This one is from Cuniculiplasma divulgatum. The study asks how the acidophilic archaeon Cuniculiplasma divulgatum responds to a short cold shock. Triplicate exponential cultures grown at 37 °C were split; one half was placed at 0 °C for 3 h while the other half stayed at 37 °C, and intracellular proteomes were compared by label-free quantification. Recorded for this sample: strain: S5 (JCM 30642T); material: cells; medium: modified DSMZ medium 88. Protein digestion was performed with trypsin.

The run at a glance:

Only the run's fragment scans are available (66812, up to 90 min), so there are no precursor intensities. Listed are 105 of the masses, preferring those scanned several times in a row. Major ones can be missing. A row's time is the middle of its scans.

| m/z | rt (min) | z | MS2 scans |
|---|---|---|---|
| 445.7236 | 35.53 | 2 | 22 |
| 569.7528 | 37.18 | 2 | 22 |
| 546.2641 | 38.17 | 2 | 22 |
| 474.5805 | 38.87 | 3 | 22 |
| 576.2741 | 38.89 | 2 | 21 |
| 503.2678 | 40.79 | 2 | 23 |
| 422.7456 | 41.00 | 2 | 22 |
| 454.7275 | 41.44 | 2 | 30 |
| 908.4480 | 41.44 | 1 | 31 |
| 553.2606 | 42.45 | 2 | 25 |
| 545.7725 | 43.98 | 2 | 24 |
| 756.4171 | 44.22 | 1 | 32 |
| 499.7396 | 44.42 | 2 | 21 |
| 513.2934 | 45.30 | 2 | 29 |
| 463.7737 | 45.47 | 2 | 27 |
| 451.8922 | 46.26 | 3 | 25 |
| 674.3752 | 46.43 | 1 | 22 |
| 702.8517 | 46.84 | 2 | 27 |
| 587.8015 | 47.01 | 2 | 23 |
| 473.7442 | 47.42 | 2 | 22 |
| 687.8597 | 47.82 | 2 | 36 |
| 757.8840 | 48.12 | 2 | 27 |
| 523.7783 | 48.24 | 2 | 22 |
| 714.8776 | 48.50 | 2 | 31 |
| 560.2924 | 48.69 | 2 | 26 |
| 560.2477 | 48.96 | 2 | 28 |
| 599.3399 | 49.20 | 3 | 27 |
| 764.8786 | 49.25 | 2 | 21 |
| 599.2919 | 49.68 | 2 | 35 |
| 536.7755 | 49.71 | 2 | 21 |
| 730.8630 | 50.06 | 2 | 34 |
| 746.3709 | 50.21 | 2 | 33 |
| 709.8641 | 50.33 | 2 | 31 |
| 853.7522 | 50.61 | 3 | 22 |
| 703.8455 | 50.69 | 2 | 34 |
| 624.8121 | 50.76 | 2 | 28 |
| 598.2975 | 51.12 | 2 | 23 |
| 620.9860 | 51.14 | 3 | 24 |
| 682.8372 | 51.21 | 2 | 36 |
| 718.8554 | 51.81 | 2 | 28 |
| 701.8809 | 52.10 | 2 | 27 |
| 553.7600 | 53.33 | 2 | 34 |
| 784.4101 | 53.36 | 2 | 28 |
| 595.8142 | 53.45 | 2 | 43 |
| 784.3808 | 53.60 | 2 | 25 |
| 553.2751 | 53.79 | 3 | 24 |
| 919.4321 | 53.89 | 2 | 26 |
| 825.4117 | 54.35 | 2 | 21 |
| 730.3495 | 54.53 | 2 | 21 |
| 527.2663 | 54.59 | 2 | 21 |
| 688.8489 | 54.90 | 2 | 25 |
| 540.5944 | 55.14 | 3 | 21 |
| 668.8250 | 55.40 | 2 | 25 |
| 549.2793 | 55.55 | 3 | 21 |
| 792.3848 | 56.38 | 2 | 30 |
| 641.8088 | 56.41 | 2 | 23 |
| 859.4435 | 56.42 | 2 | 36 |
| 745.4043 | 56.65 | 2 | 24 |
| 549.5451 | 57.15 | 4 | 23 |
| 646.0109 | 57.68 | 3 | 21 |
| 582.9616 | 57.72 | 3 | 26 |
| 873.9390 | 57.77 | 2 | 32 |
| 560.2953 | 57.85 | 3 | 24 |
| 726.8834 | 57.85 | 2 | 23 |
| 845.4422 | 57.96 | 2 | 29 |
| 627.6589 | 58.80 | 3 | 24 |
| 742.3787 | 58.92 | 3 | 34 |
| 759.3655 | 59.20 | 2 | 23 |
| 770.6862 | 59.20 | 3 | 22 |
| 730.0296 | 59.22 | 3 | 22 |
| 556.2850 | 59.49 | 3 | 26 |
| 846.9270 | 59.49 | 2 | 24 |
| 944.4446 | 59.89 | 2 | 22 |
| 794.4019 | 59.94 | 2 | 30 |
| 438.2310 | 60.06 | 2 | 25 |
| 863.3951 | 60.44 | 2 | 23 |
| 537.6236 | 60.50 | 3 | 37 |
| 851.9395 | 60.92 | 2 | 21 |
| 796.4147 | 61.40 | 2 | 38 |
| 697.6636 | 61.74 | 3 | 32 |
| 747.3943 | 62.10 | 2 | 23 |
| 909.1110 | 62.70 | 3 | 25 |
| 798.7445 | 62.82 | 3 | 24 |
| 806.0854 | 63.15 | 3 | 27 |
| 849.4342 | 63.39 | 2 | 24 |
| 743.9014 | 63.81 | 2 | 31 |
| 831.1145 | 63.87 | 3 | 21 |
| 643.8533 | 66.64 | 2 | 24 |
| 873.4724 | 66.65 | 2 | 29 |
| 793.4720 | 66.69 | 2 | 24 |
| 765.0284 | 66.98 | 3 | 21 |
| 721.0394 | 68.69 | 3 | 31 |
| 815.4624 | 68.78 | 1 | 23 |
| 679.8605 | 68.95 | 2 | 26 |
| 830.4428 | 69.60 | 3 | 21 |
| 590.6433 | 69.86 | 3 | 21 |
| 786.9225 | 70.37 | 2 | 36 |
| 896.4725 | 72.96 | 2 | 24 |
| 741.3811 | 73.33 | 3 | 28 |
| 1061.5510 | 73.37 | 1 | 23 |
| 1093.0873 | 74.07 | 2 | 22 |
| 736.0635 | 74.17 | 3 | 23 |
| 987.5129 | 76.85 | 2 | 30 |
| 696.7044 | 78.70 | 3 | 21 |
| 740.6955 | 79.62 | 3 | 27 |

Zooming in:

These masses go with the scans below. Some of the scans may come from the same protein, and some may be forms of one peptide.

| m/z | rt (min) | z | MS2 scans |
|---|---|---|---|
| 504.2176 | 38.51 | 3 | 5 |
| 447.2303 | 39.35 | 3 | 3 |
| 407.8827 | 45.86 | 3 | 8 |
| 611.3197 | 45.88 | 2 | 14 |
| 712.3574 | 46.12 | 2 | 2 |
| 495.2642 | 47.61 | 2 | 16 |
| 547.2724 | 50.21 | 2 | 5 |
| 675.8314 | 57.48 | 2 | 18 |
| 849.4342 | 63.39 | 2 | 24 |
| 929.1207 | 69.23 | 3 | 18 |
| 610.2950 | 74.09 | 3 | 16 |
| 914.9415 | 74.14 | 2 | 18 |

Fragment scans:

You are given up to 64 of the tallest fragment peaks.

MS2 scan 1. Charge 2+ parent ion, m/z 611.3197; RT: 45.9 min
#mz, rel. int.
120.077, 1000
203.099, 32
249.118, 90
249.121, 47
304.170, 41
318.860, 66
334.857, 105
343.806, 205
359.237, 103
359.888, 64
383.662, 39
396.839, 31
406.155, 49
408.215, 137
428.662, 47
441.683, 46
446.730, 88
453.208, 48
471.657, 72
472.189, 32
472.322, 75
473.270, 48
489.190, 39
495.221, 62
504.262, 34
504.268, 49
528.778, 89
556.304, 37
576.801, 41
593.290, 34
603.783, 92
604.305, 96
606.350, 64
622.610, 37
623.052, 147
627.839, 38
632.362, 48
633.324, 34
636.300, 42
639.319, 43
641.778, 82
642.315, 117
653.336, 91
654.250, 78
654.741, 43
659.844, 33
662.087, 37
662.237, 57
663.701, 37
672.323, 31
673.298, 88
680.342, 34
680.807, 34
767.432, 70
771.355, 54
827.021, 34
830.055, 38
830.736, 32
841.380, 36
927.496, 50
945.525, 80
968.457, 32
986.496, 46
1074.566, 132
Assignment: FEEALKDIEK (90%)
Protein: TPR repeats containing protein (CPM_0283, A0A1N5SQM0)
Peaks accounted for: y9 1074.566, y9-H2O²⁺ 528.778, y8 945.525, y4 504.268, b3 406.155, y5 632.362, y8²⁺ 473.270, a2 249.121

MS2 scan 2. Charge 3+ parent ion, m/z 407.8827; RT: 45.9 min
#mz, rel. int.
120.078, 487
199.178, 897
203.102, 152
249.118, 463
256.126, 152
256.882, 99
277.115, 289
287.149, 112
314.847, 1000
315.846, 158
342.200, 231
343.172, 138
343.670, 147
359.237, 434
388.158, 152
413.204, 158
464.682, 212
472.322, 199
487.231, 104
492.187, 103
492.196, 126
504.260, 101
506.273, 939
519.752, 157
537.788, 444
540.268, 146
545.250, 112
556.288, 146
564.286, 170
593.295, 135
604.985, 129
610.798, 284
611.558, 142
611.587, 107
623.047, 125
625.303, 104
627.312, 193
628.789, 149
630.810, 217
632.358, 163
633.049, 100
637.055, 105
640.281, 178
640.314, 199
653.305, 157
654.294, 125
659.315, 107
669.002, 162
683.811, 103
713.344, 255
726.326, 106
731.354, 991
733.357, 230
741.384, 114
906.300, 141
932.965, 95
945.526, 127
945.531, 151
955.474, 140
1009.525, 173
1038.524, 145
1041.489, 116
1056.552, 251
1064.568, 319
Same neutral mass as scan 1, at another charge and at about the same time. Shared peaks include that scan's y4, y5 and y8.
Assignment: FEEALKDIEK (90%)
Protein: TPR repeats containing protein (CPM_0283, A0A1N5SQM0)
Peaks accounted for: imm. F 120.078, a2 249.118, y9²⁺ 537.788, b2 277.115, y9-H2O 1056.552, y5 632.358, y8³⁺ 315.846, b3-H2O 388.158, y8 945.526, y4-NH3 487.231, y4 504.260

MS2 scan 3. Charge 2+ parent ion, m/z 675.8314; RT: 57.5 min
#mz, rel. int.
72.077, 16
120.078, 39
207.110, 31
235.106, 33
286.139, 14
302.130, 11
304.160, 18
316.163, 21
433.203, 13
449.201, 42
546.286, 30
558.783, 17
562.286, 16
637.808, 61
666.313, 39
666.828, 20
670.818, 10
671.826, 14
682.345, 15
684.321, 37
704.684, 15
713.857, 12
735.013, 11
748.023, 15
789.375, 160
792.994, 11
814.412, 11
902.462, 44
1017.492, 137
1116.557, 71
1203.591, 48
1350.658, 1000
Assignment: FSVDINEIEER (99%)
Protein: TPR repeats containing protein (CPM_0283, A0A1N5SQM0)
Peaks accounted for: p 1350.658, y6 789.375, y8 1017.492, y9 1116.557, y10 1203.591, y7 902.462, b4 449.201, b2 235.106, a2 207.110, y4 546.286, b3-H2O 316.163, p-H2O²⁺ 666.828, y2 304.160, y9²⁺ 558.783, b5 562.286, y3 433.203

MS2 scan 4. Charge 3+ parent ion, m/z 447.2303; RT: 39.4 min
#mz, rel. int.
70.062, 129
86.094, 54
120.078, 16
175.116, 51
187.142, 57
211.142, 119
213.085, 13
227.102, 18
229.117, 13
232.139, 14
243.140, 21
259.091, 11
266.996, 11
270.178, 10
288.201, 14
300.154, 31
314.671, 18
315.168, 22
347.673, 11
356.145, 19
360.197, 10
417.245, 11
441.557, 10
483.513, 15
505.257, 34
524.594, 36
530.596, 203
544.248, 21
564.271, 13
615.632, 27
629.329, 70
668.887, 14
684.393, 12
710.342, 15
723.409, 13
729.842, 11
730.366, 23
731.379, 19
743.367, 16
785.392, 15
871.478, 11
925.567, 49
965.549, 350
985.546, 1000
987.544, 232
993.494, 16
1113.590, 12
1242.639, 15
Assignment: PEEIKNPDELR (90%)
Protein: TPR repeats containing protein (CPM_0283, A0A1N5SQM0)
Peaks accounted for: y5 629.329, imm. L/I 86.094, y1 175.116, y5²⁺ 315.168, b3 356.145, b2 227.102, y6 743.367, y10 1242.639, y2 288.201, y9 1113.590, b6-NH3²⁺ 347.673, y7 871.478, y3 417.245, p-NH3³⁺ 441.557

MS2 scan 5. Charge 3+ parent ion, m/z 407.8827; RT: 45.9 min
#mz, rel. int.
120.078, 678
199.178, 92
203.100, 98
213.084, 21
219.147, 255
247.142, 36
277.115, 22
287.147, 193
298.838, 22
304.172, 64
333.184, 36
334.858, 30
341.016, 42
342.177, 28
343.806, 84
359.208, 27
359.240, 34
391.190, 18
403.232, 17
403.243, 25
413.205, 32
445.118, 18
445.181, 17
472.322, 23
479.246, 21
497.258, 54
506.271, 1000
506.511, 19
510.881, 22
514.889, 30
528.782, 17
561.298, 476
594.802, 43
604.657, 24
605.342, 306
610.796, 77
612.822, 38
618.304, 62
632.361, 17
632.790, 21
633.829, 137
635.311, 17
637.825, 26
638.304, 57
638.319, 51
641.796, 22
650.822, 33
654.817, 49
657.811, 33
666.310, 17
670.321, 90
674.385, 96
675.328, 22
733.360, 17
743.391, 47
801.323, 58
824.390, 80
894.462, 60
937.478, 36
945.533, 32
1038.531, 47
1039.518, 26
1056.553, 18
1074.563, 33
Same precursor as scan 2 and at about the same time. Recurring here: scan 2's b2, y5 and y8.
Assignment: FEEALKDIEK (90%)
Protein: TPR repeats containing protein (CPM_0283, A0A1N5SQM0)
Peaks accounted for: y9 1074.563, y8 945.533, b2 277.115, y9-H2O 1056.553, y9-H2O²⁺ 528.782, y5 632.361

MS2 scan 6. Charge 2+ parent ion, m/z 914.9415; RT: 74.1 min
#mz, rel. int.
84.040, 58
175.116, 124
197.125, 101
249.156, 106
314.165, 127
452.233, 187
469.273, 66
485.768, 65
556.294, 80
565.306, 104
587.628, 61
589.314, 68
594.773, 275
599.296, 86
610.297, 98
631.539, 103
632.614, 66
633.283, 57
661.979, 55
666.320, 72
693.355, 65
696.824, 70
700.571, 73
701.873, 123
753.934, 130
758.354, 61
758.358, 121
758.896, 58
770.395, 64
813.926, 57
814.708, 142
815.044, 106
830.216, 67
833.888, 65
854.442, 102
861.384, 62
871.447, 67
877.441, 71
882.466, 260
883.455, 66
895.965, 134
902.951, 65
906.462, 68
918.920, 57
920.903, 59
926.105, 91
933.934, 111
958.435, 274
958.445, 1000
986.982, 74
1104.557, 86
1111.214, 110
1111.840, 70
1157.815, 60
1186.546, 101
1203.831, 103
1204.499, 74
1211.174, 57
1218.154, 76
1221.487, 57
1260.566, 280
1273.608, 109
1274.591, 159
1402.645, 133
Assignment: AIELESDIPDFFYNR (99%)
Protein: TPR repeats containing protein (CPM_0283, A0A1N5SQM0)
Peaks accounted for: y7 958.445, y3 452.233, y11 1402.645, b3 314.165, y1 175.116, b7 758.358, y10 1273.608, y9 1186.546, y4 599.296, b5 556.294, b8 871.447, y6 861.384

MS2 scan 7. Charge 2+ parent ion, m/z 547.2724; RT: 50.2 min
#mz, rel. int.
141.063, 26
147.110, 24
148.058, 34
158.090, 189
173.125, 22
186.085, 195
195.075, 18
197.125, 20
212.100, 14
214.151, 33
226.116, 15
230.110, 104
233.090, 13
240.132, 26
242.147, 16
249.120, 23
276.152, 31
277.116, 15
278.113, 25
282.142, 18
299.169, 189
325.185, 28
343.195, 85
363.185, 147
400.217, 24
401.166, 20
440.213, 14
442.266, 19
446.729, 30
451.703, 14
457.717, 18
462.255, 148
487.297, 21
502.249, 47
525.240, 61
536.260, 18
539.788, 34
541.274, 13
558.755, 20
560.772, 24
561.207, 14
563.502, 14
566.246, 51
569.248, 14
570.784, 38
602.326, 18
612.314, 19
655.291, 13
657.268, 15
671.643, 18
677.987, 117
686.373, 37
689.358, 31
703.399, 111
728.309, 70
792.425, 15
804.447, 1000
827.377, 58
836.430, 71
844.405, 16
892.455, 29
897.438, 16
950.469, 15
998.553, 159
Assignment: none found

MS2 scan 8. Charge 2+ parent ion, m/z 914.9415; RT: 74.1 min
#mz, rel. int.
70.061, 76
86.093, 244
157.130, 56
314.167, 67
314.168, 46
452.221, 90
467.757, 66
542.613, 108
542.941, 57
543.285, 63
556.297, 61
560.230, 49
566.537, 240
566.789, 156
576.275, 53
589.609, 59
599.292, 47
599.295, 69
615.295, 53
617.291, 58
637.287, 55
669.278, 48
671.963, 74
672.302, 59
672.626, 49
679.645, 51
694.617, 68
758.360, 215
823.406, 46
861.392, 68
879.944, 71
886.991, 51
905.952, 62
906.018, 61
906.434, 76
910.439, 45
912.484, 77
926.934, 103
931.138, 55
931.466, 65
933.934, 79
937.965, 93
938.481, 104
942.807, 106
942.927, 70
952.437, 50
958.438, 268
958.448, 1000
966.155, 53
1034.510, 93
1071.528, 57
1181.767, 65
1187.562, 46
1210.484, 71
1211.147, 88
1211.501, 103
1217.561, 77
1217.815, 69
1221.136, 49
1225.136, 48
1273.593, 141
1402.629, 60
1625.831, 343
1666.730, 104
The same precursor as scan 6 and at about the same time. The peaks in common include that scan's b5, b7, y3, y4, y6, y7, y10 and y11.
Assignment: AIELESDIPDFFYNR (99%)
Protein: TPR repeats containing protein (CPM_0283, A0A1N5SQM0)
Peaks accounted for: y7 958.438, b7 758.360, y10 1273.593, y3 452.221, p-NH3²⁺ 906.434, y6 861.392, p-H2O²⁺ 905.952, b5 556.297, y11 1402.629, y8 1071.528, y10²⁺ 637.287, y4 599.292, b3 314.168

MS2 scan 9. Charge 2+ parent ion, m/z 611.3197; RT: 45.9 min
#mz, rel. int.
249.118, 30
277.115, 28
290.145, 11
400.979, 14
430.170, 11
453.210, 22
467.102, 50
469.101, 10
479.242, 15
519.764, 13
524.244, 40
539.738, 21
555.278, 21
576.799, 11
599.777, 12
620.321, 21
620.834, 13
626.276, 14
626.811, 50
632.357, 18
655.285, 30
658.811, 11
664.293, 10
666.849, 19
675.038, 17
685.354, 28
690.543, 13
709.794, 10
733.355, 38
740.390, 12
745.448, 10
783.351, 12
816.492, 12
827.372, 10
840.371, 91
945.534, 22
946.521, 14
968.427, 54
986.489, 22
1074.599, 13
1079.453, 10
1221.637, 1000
Same neutral mass as scan 2, at another charge and at about the same time. Shared peaks include that scan's b2, y5 and y8.
Assignment: FEEALKDIEK (90%)
Protein: TPR repeats containing protein (CPM_0283, A0A1N5SQM0)
Peaks accounted for: p 1221.637, b2 277.115, y8 945.534, y5 632.357, y7 816.492, y6 745.448

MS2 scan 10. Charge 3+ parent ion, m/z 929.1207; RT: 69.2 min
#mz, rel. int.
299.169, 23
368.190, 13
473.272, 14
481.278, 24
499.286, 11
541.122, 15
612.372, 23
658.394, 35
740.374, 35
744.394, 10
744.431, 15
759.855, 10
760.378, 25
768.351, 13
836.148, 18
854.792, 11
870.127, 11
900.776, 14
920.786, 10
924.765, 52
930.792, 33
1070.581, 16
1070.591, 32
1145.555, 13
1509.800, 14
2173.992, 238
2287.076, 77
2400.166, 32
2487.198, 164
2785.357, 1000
Assignment: NAISIIPENADYHNALGAALEDSGMAK (60%)
Protein: TPR repeats containing protein (CPM_0283, A0A1N5SQM0), if the peptide is right
Peaks accounted for: p 2785.357, y21 2173.992, y24 2487.198, y22 2287.076, y23 2400.166, b5-H2O 481.278, b3 299.169, b6 612.372, y12-NH3 1145.555, b4-H2O 368.190, b5 499.286

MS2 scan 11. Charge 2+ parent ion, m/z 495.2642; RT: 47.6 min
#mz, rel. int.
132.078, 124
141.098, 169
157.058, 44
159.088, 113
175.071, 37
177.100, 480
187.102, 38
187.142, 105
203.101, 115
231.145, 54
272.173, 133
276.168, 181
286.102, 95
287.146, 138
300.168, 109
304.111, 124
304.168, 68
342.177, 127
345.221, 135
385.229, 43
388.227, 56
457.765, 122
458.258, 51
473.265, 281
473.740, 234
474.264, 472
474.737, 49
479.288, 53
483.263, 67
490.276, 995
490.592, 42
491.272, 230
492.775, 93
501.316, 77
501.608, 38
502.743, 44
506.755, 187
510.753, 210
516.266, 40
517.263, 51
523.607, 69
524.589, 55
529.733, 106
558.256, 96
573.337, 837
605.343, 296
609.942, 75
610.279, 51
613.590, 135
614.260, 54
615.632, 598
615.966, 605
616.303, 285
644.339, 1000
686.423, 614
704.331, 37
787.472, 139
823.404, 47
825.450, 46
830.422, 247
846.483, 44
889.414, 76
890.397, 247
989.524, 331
Assignment: SDTLVELGR (99%)
Protein: TPR repeats containing protein (CPM_0283, A0A1N5SQM0)
Peaks accounted for: y5 573.337, y6 686.423, y4 474.264, p 989.524, y7 787.472, y3 345.221, b3 304.111, b3-H2O 286.102, y7-H2O²⁺ 385.229, b5 516.266, a2 175.071

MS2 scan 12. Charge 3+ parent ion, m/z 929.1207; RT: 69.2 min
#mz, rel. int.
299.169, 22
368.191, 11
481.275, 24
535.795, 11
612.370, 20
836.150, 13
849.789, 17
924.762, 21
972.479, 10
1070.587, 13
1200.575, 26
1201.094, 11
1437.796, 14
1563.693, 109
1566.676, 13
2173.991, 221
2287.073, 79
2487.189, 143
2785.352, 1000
Assignment: NAISIIPENADYHNALGAALEDSGMAK (60%)
Protein: TPR repeats containing protein (CPM_0283, A0A1N5SQM0), if the peptide is right
Peaks accounted for: p 2785.352, y21 2173.991, y24 2487.189, y22 2287.073, y23²⁺ 1200.575, b5-H2O 481.275, b3 299.169, b6 612.370, b4-H2O 368.191

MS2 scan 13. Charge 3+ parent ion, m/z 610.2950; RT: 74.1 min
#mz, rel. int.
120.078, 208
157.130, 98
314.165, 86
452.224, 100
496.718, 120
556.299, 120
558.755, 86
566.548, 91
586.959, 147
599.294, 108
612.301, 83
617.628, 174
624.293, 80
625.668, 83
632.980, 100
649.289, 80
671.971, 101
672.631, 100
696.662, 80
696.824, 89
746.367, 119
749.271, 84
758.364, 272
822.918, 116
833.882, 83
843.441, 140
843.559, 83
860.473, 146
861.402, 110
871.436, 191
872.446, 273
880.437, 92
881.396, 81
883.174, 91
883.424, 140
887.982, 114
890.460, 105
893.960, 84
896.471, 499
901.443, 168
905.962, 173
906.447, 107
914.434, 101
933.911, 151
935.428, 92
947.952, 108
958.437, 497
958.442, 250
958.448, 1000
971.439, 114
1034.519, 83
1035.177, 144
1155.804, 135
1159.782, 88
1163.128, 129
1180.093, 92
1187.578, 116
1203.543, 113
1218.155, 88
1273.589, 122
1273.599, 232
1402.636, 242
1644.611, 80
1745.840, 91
Same neutral mass as scan 6, at another charge and at about the same time. Shared peaks include that scan's b7, b8, y3, y4, y6, y7, y10 and y11.
Assignment: AIELESDIPDFFYNR (99%)
Protein: TPR repeats containing protein (CPM_0283, A0A1N5SQM0)
Peaks accounted for: b7 758.364, y7 958.442, y11 1402.636, b8 871.436, y10 1273.589, b5 556.299, y5 746.367, y6 861.402, y4 599.294, y3 452.224, b3 314.165

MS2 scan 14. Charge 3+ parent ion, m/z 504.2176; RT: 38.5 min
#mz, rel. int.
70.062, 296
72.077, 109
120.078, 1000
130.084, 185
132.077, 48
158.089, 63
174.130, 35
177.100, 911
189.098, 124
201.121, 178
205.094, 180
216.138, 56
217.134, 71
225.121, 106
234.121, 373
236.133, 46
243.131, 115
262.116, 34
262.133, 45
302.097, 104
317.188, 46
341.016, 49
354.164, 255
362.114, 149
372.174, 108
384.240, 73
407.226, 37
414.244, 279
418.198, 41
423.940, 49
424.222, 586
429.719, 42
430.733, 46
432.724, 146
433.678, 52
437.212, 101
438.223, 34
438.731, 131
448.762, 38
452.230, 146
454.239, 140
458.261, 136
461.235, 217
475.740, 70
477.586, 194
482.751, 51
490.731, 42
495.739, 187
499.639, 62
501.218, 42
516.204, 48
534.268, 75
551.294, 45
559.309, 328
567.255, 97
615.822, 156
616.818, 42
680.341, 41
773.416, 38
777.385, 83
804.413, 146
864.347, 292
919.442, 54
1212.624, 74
Assignment: DRDEIADDYNER (35%)
Protein: TPR repeats containing protein (CPM_0283, A0A1N5SQM0), if the peptide is right
Peaks accounted for: y7-H2O 864.347, y1-NH3 158.089, b4 516.204, y3 418.198

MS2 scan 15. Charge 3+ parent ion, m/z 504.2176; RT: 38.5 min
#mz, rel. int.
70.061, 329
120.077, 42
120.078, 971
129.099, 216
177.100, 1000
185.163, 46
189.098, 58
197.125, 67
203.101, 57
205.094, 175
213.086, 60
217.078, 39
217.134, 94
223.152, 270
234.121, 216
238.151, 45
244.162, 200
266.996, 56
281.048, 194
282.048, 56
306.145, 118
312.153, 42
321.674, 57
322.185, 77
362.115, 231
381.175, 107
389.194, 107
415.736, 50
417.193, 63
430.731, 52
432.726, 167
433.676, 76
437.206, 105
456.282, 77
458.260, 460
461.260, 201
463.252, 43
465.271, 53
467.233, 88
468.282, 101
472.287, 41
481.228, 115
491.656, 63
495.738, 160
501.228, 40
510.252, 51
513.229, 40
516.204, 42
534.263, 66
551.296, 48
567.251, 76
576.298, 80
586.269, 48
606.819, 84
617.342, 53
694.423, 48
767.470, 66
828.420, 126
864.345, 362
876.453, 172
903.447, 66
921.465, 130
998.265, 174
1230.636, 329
Assignment: DRDEIADDYNER (45%)
Protein: TPR repeats containing protein (CPM_0283, A0A1N5SQM0), if the peptide is right
Peaks accounted for: y7-H2O 864.345, b5-H2O²⁺ 306.145, b4 516.204

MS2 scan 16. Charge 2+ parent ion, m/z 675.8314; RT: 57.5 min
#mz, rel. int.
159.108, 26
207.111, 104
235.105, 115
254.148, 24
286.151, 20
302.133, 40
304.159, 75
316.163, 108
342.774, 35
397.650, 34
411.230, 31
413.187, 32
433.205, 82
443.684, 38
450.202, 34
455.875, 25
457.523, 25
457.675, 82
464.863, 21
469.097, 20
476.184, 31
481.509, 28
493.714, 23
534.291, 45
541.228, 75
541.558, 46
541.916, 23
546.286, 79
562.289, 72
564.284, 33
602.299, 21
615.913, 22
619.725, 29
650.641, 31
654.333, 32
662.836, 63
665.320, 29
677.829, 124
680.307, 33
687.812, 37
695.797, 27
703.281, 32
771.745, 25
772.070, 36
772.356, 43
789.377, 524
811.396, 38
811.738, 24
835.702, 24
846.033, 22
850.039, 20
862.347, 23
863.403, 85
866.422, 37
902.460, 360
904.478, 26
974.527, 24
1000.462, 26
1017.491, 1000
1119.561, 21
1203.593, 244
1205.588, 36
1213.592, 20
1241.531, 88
Same precursor as scan 3 and at about the same time. Recurring here: scan 3's b5, y2, y3, y4, y6, y7, y8 and y10.
Assignment: FSVDINEIEER (99%)
Protein: TPR repeats containing protein (CPM_0283, A0A1N5SQM0)
Peaks accounted for: y8 1017.491, y6 789.377, y7 902.460, y10 1203.593, b2 235.105, b3-H2O 316.163, a2 207.111, y3 433.205, y4 546.286, y2 304.159, b5 562.289, a5 534.291, y6-NH3 772.356, int(SVD) 302.133, y8-NH3 1000.462, y10²⁺ 602.299, y2-H2O 286.151

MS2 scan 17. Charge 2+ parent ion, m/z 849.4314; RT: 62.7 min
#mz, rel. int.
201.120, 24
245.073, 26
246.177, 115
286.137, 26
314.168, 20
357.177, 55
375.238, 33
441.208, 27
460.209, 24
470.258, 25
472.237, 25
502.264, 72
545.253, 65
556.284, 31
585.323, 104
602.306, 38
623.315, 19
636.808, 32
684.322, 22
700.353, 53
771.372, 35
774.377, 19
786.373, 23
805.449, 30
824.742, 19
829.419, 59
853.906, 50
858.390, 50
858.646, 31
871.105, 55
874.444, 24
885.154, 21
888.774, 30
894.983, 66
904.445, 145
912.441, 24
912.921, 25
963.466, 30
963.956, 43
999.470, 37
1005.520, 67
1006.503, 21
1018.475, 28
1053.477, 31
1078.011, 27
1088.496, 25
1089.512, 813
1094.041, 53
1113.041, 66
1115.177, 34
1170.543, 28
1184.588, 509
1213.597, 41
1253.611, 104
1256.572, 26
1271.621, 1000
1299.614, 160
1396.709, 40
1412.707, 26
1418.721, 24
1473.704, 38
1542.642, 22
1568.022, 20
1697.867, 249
Assignment: unknown

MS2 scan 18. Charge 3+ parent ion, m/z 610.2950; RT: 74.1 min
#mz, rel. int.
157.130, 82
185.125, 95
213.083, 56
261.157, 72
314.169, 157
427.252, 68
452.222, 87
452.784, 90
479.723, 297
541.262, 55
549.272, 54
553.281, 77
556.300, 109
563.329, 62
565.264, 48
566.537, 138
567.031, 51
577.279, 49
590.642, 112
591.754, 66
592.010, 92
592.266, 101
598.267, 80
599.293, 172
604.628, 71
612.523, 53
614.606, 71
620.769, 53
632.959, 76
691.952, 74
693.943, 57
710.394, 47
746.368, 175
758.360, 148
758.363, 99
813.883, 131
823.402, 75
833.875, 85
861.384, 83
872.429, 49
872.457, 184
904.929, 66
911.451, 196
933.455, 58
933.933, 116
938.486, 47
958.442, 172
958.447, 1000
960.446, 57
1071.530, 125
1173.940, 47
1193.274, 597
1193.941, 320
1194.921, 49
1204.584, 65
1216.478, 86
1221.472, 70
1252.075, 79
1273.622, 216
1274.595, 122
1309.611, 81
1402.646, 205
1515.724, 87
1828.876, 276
The same precursor as scan 13 and at about the same time. Recurring here: that scan's b5, b7, y3, y4, y5, y6, y7 and y11.
Assignment: AIELESDIPDFFYNR (99%)
Protein: TPR repeats containing protein (CPM_0283, A0A1N5SQM0)
Peaks accounted for: y7²⁺ 479.723, p 1828.876, y11 1402.646, y5 746.368, y4 599.293, y7 958.442, b3 314.169, b7 758.360, y13-H2O²⁺ 813.883, y8 1071.530, b5 556.300, b2 185.125, y3 452.222, y12 1515.724, y6 861.384, p-NH3³⁺ 604.628, b4 427.252

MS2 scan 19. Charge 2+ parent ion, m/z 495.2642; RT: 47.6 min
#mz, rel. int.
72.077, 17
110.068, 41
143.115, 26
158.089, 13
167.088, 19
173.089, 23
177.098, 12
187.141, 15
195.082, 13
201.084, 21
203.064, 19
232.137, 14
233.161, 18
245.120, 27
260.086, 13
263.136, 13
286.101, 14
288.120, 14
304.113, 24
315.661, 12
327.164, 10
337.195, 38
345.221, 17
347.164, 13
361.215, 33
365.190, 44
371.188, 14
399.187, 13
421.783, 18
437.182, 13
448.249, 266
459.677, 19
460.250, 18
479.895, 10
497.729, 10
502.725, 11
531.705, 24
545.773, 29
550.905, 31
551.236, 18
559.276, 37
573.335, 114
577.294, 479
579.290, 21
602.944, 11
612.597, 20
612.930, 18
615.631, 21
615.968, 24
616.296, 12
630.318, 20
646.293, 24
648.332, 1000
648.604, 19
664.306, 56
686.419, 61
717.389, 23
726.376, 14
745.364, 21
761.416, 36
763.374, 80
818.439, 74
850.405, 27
The same precursor as scan 11 and at about the same time. Shared peaks include scan 11's b3, y3, y5 and y6.
Assignment: SDTLVELGR (90%)
Protein: TPR repeats containing protein (CPM_0283, A0A1N5SQM0)
Peaks accounted for: y5 573.335, y6 686.419, b3 304.113, b2 203.064, y3 345.221, y2 232.137, b3-H2O 286.101, y1-NH3 158.089, b4-H2O 399.187

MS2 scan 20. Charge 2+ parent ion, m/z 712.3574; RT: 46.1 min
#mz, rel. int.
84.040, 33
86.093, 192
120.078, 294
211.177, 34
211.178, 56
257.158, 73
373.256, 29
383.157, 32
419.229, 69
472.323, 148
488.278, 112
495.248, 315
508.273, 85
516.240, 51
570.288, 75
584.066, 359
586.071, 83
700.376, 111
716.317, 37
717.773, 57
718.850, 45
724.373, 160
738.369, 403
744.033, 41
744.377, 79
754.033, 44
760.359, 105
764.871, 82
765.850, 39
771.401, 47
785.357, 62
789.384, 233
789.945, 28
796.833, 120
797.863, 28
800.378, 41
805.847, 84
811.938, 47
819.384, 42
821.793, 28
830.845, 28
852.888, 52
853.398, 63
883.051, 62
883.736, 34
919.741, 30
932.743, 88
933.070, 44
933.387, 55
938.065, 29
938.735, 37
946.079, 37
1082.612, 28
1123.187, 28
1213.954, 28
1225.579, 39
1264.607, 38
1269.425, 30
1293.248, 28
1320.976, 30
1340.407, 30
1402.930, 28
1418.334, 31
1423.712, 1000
Assignment: EEALKDYSEAIR (40%)
Protein: TPR repeats containing protein (CPM_0283, A0A1N5SQM0), if the peptide is right
Peaks accounted for: p 1423.712, y6 738.369, y4 488.278, y7 853.398

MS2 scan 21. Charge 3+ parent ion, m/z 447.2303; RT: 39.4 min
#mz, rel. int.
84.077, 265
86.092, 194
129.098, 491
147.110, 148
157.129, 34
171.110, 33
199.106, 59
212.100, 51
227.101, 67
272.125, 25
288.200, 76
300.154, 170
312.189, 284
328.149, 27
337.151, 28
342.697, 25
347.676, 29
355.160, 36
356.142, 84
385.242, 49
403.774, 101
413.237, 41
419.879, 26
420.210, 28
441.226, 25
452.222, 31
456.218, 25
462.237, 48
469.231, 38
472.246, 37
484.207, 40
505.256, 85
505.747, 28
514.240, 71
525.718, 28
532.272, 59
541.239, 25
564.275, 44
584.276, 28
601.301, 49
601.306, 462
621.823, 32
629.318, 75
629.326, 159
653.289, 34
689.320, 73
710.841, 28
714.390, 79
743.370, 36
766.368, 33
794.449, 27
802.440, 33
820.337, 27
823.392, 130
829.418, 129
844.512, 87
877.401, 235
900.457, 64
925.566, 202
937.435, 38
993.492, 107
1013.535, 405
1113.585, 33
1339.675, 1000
The same precursor as scan 4 and at about the same time. The peaks in common include that scan's b2, b3, y2, y5, y6 and y9.
Assignment: PEEIKNPDELR (90%)
Protein: TPR repeats containing protein (CPM_0283, A0A1N5SQM0)
Peaks accounted for: p 1339.675, y5 629.326, b3 356.142, y2 288.200, b2 227.101, a2 199.106, y4 532.272, b4 469.231, y6 743.370, y9 1113.585, y10²⁺ 621.823, b6-NH3²⁺ 347.676, a3 328.149, p-H2O³⁺ 441.226

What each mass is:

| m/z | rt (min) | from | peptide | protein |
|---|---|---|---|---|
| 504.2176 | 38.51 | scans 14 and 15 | DRDEIADDYNER (only a guess) | TPR repeats containing protein (A0A1N5SQM0), if the peptide is right |
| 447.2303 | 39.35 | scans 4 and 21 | PEEIKNPDELR | TPR repeats containing protein (A0A1N5SQM0) |
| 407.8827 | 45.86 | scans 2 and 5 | FEEALKDIEK | TPR repeats containing protein (A0A1N5SQM0) |
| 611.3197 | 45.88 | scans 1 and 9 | FEEALKDIEK | TPR repeats containing protein (A0A1N5SQM0) |
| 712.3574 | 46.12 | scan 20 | EEALKDYSEAIR (only a guess) | TPR repeats containing protein (A0A1N5SQM0), if the peptide is right |
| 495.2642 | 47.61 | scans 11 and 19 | SDTLVELGR | TPR repeats containing protein (A0A1N5SQM0) |
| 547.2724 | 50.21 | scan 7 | unlabelled | - |
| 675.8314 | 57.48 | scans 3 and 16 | FSVDINEIEER | TPR repeats containing protein (A0A1N5SQM0) |
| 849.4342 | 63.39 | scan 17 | unlabelled | - |
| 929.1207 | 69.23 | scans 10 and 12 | NAISIIPENADYHNALGAALEDSGMAK (uncertain) | TPR repeats containing protein (A0A1N5SQM0), if the peptide is right |
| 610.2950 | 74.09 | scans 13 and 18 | AIELESDIPDFFYNR | TPR repeats containing protein (A0A1N5SQM0) |
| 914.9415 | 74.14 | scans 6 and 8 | AIELESDIPDFFYNR | TPR repeats containing protein (A0A1N5SQM0) |

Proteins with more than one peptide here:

- Scans 1, 2, 3, 4, 5, 6, 8, 9, 11, 13, 16, 18, 19 and 21: 5 peptides of TPR repeats containing protein (CPM_0283, A0A1N5SQM0). These scans cover residues 2-12, 112-126, 170-179, 195-203 and 217-227 of its 232 residues. Scans 10, 12, 14, 15 and 20 may belong here too.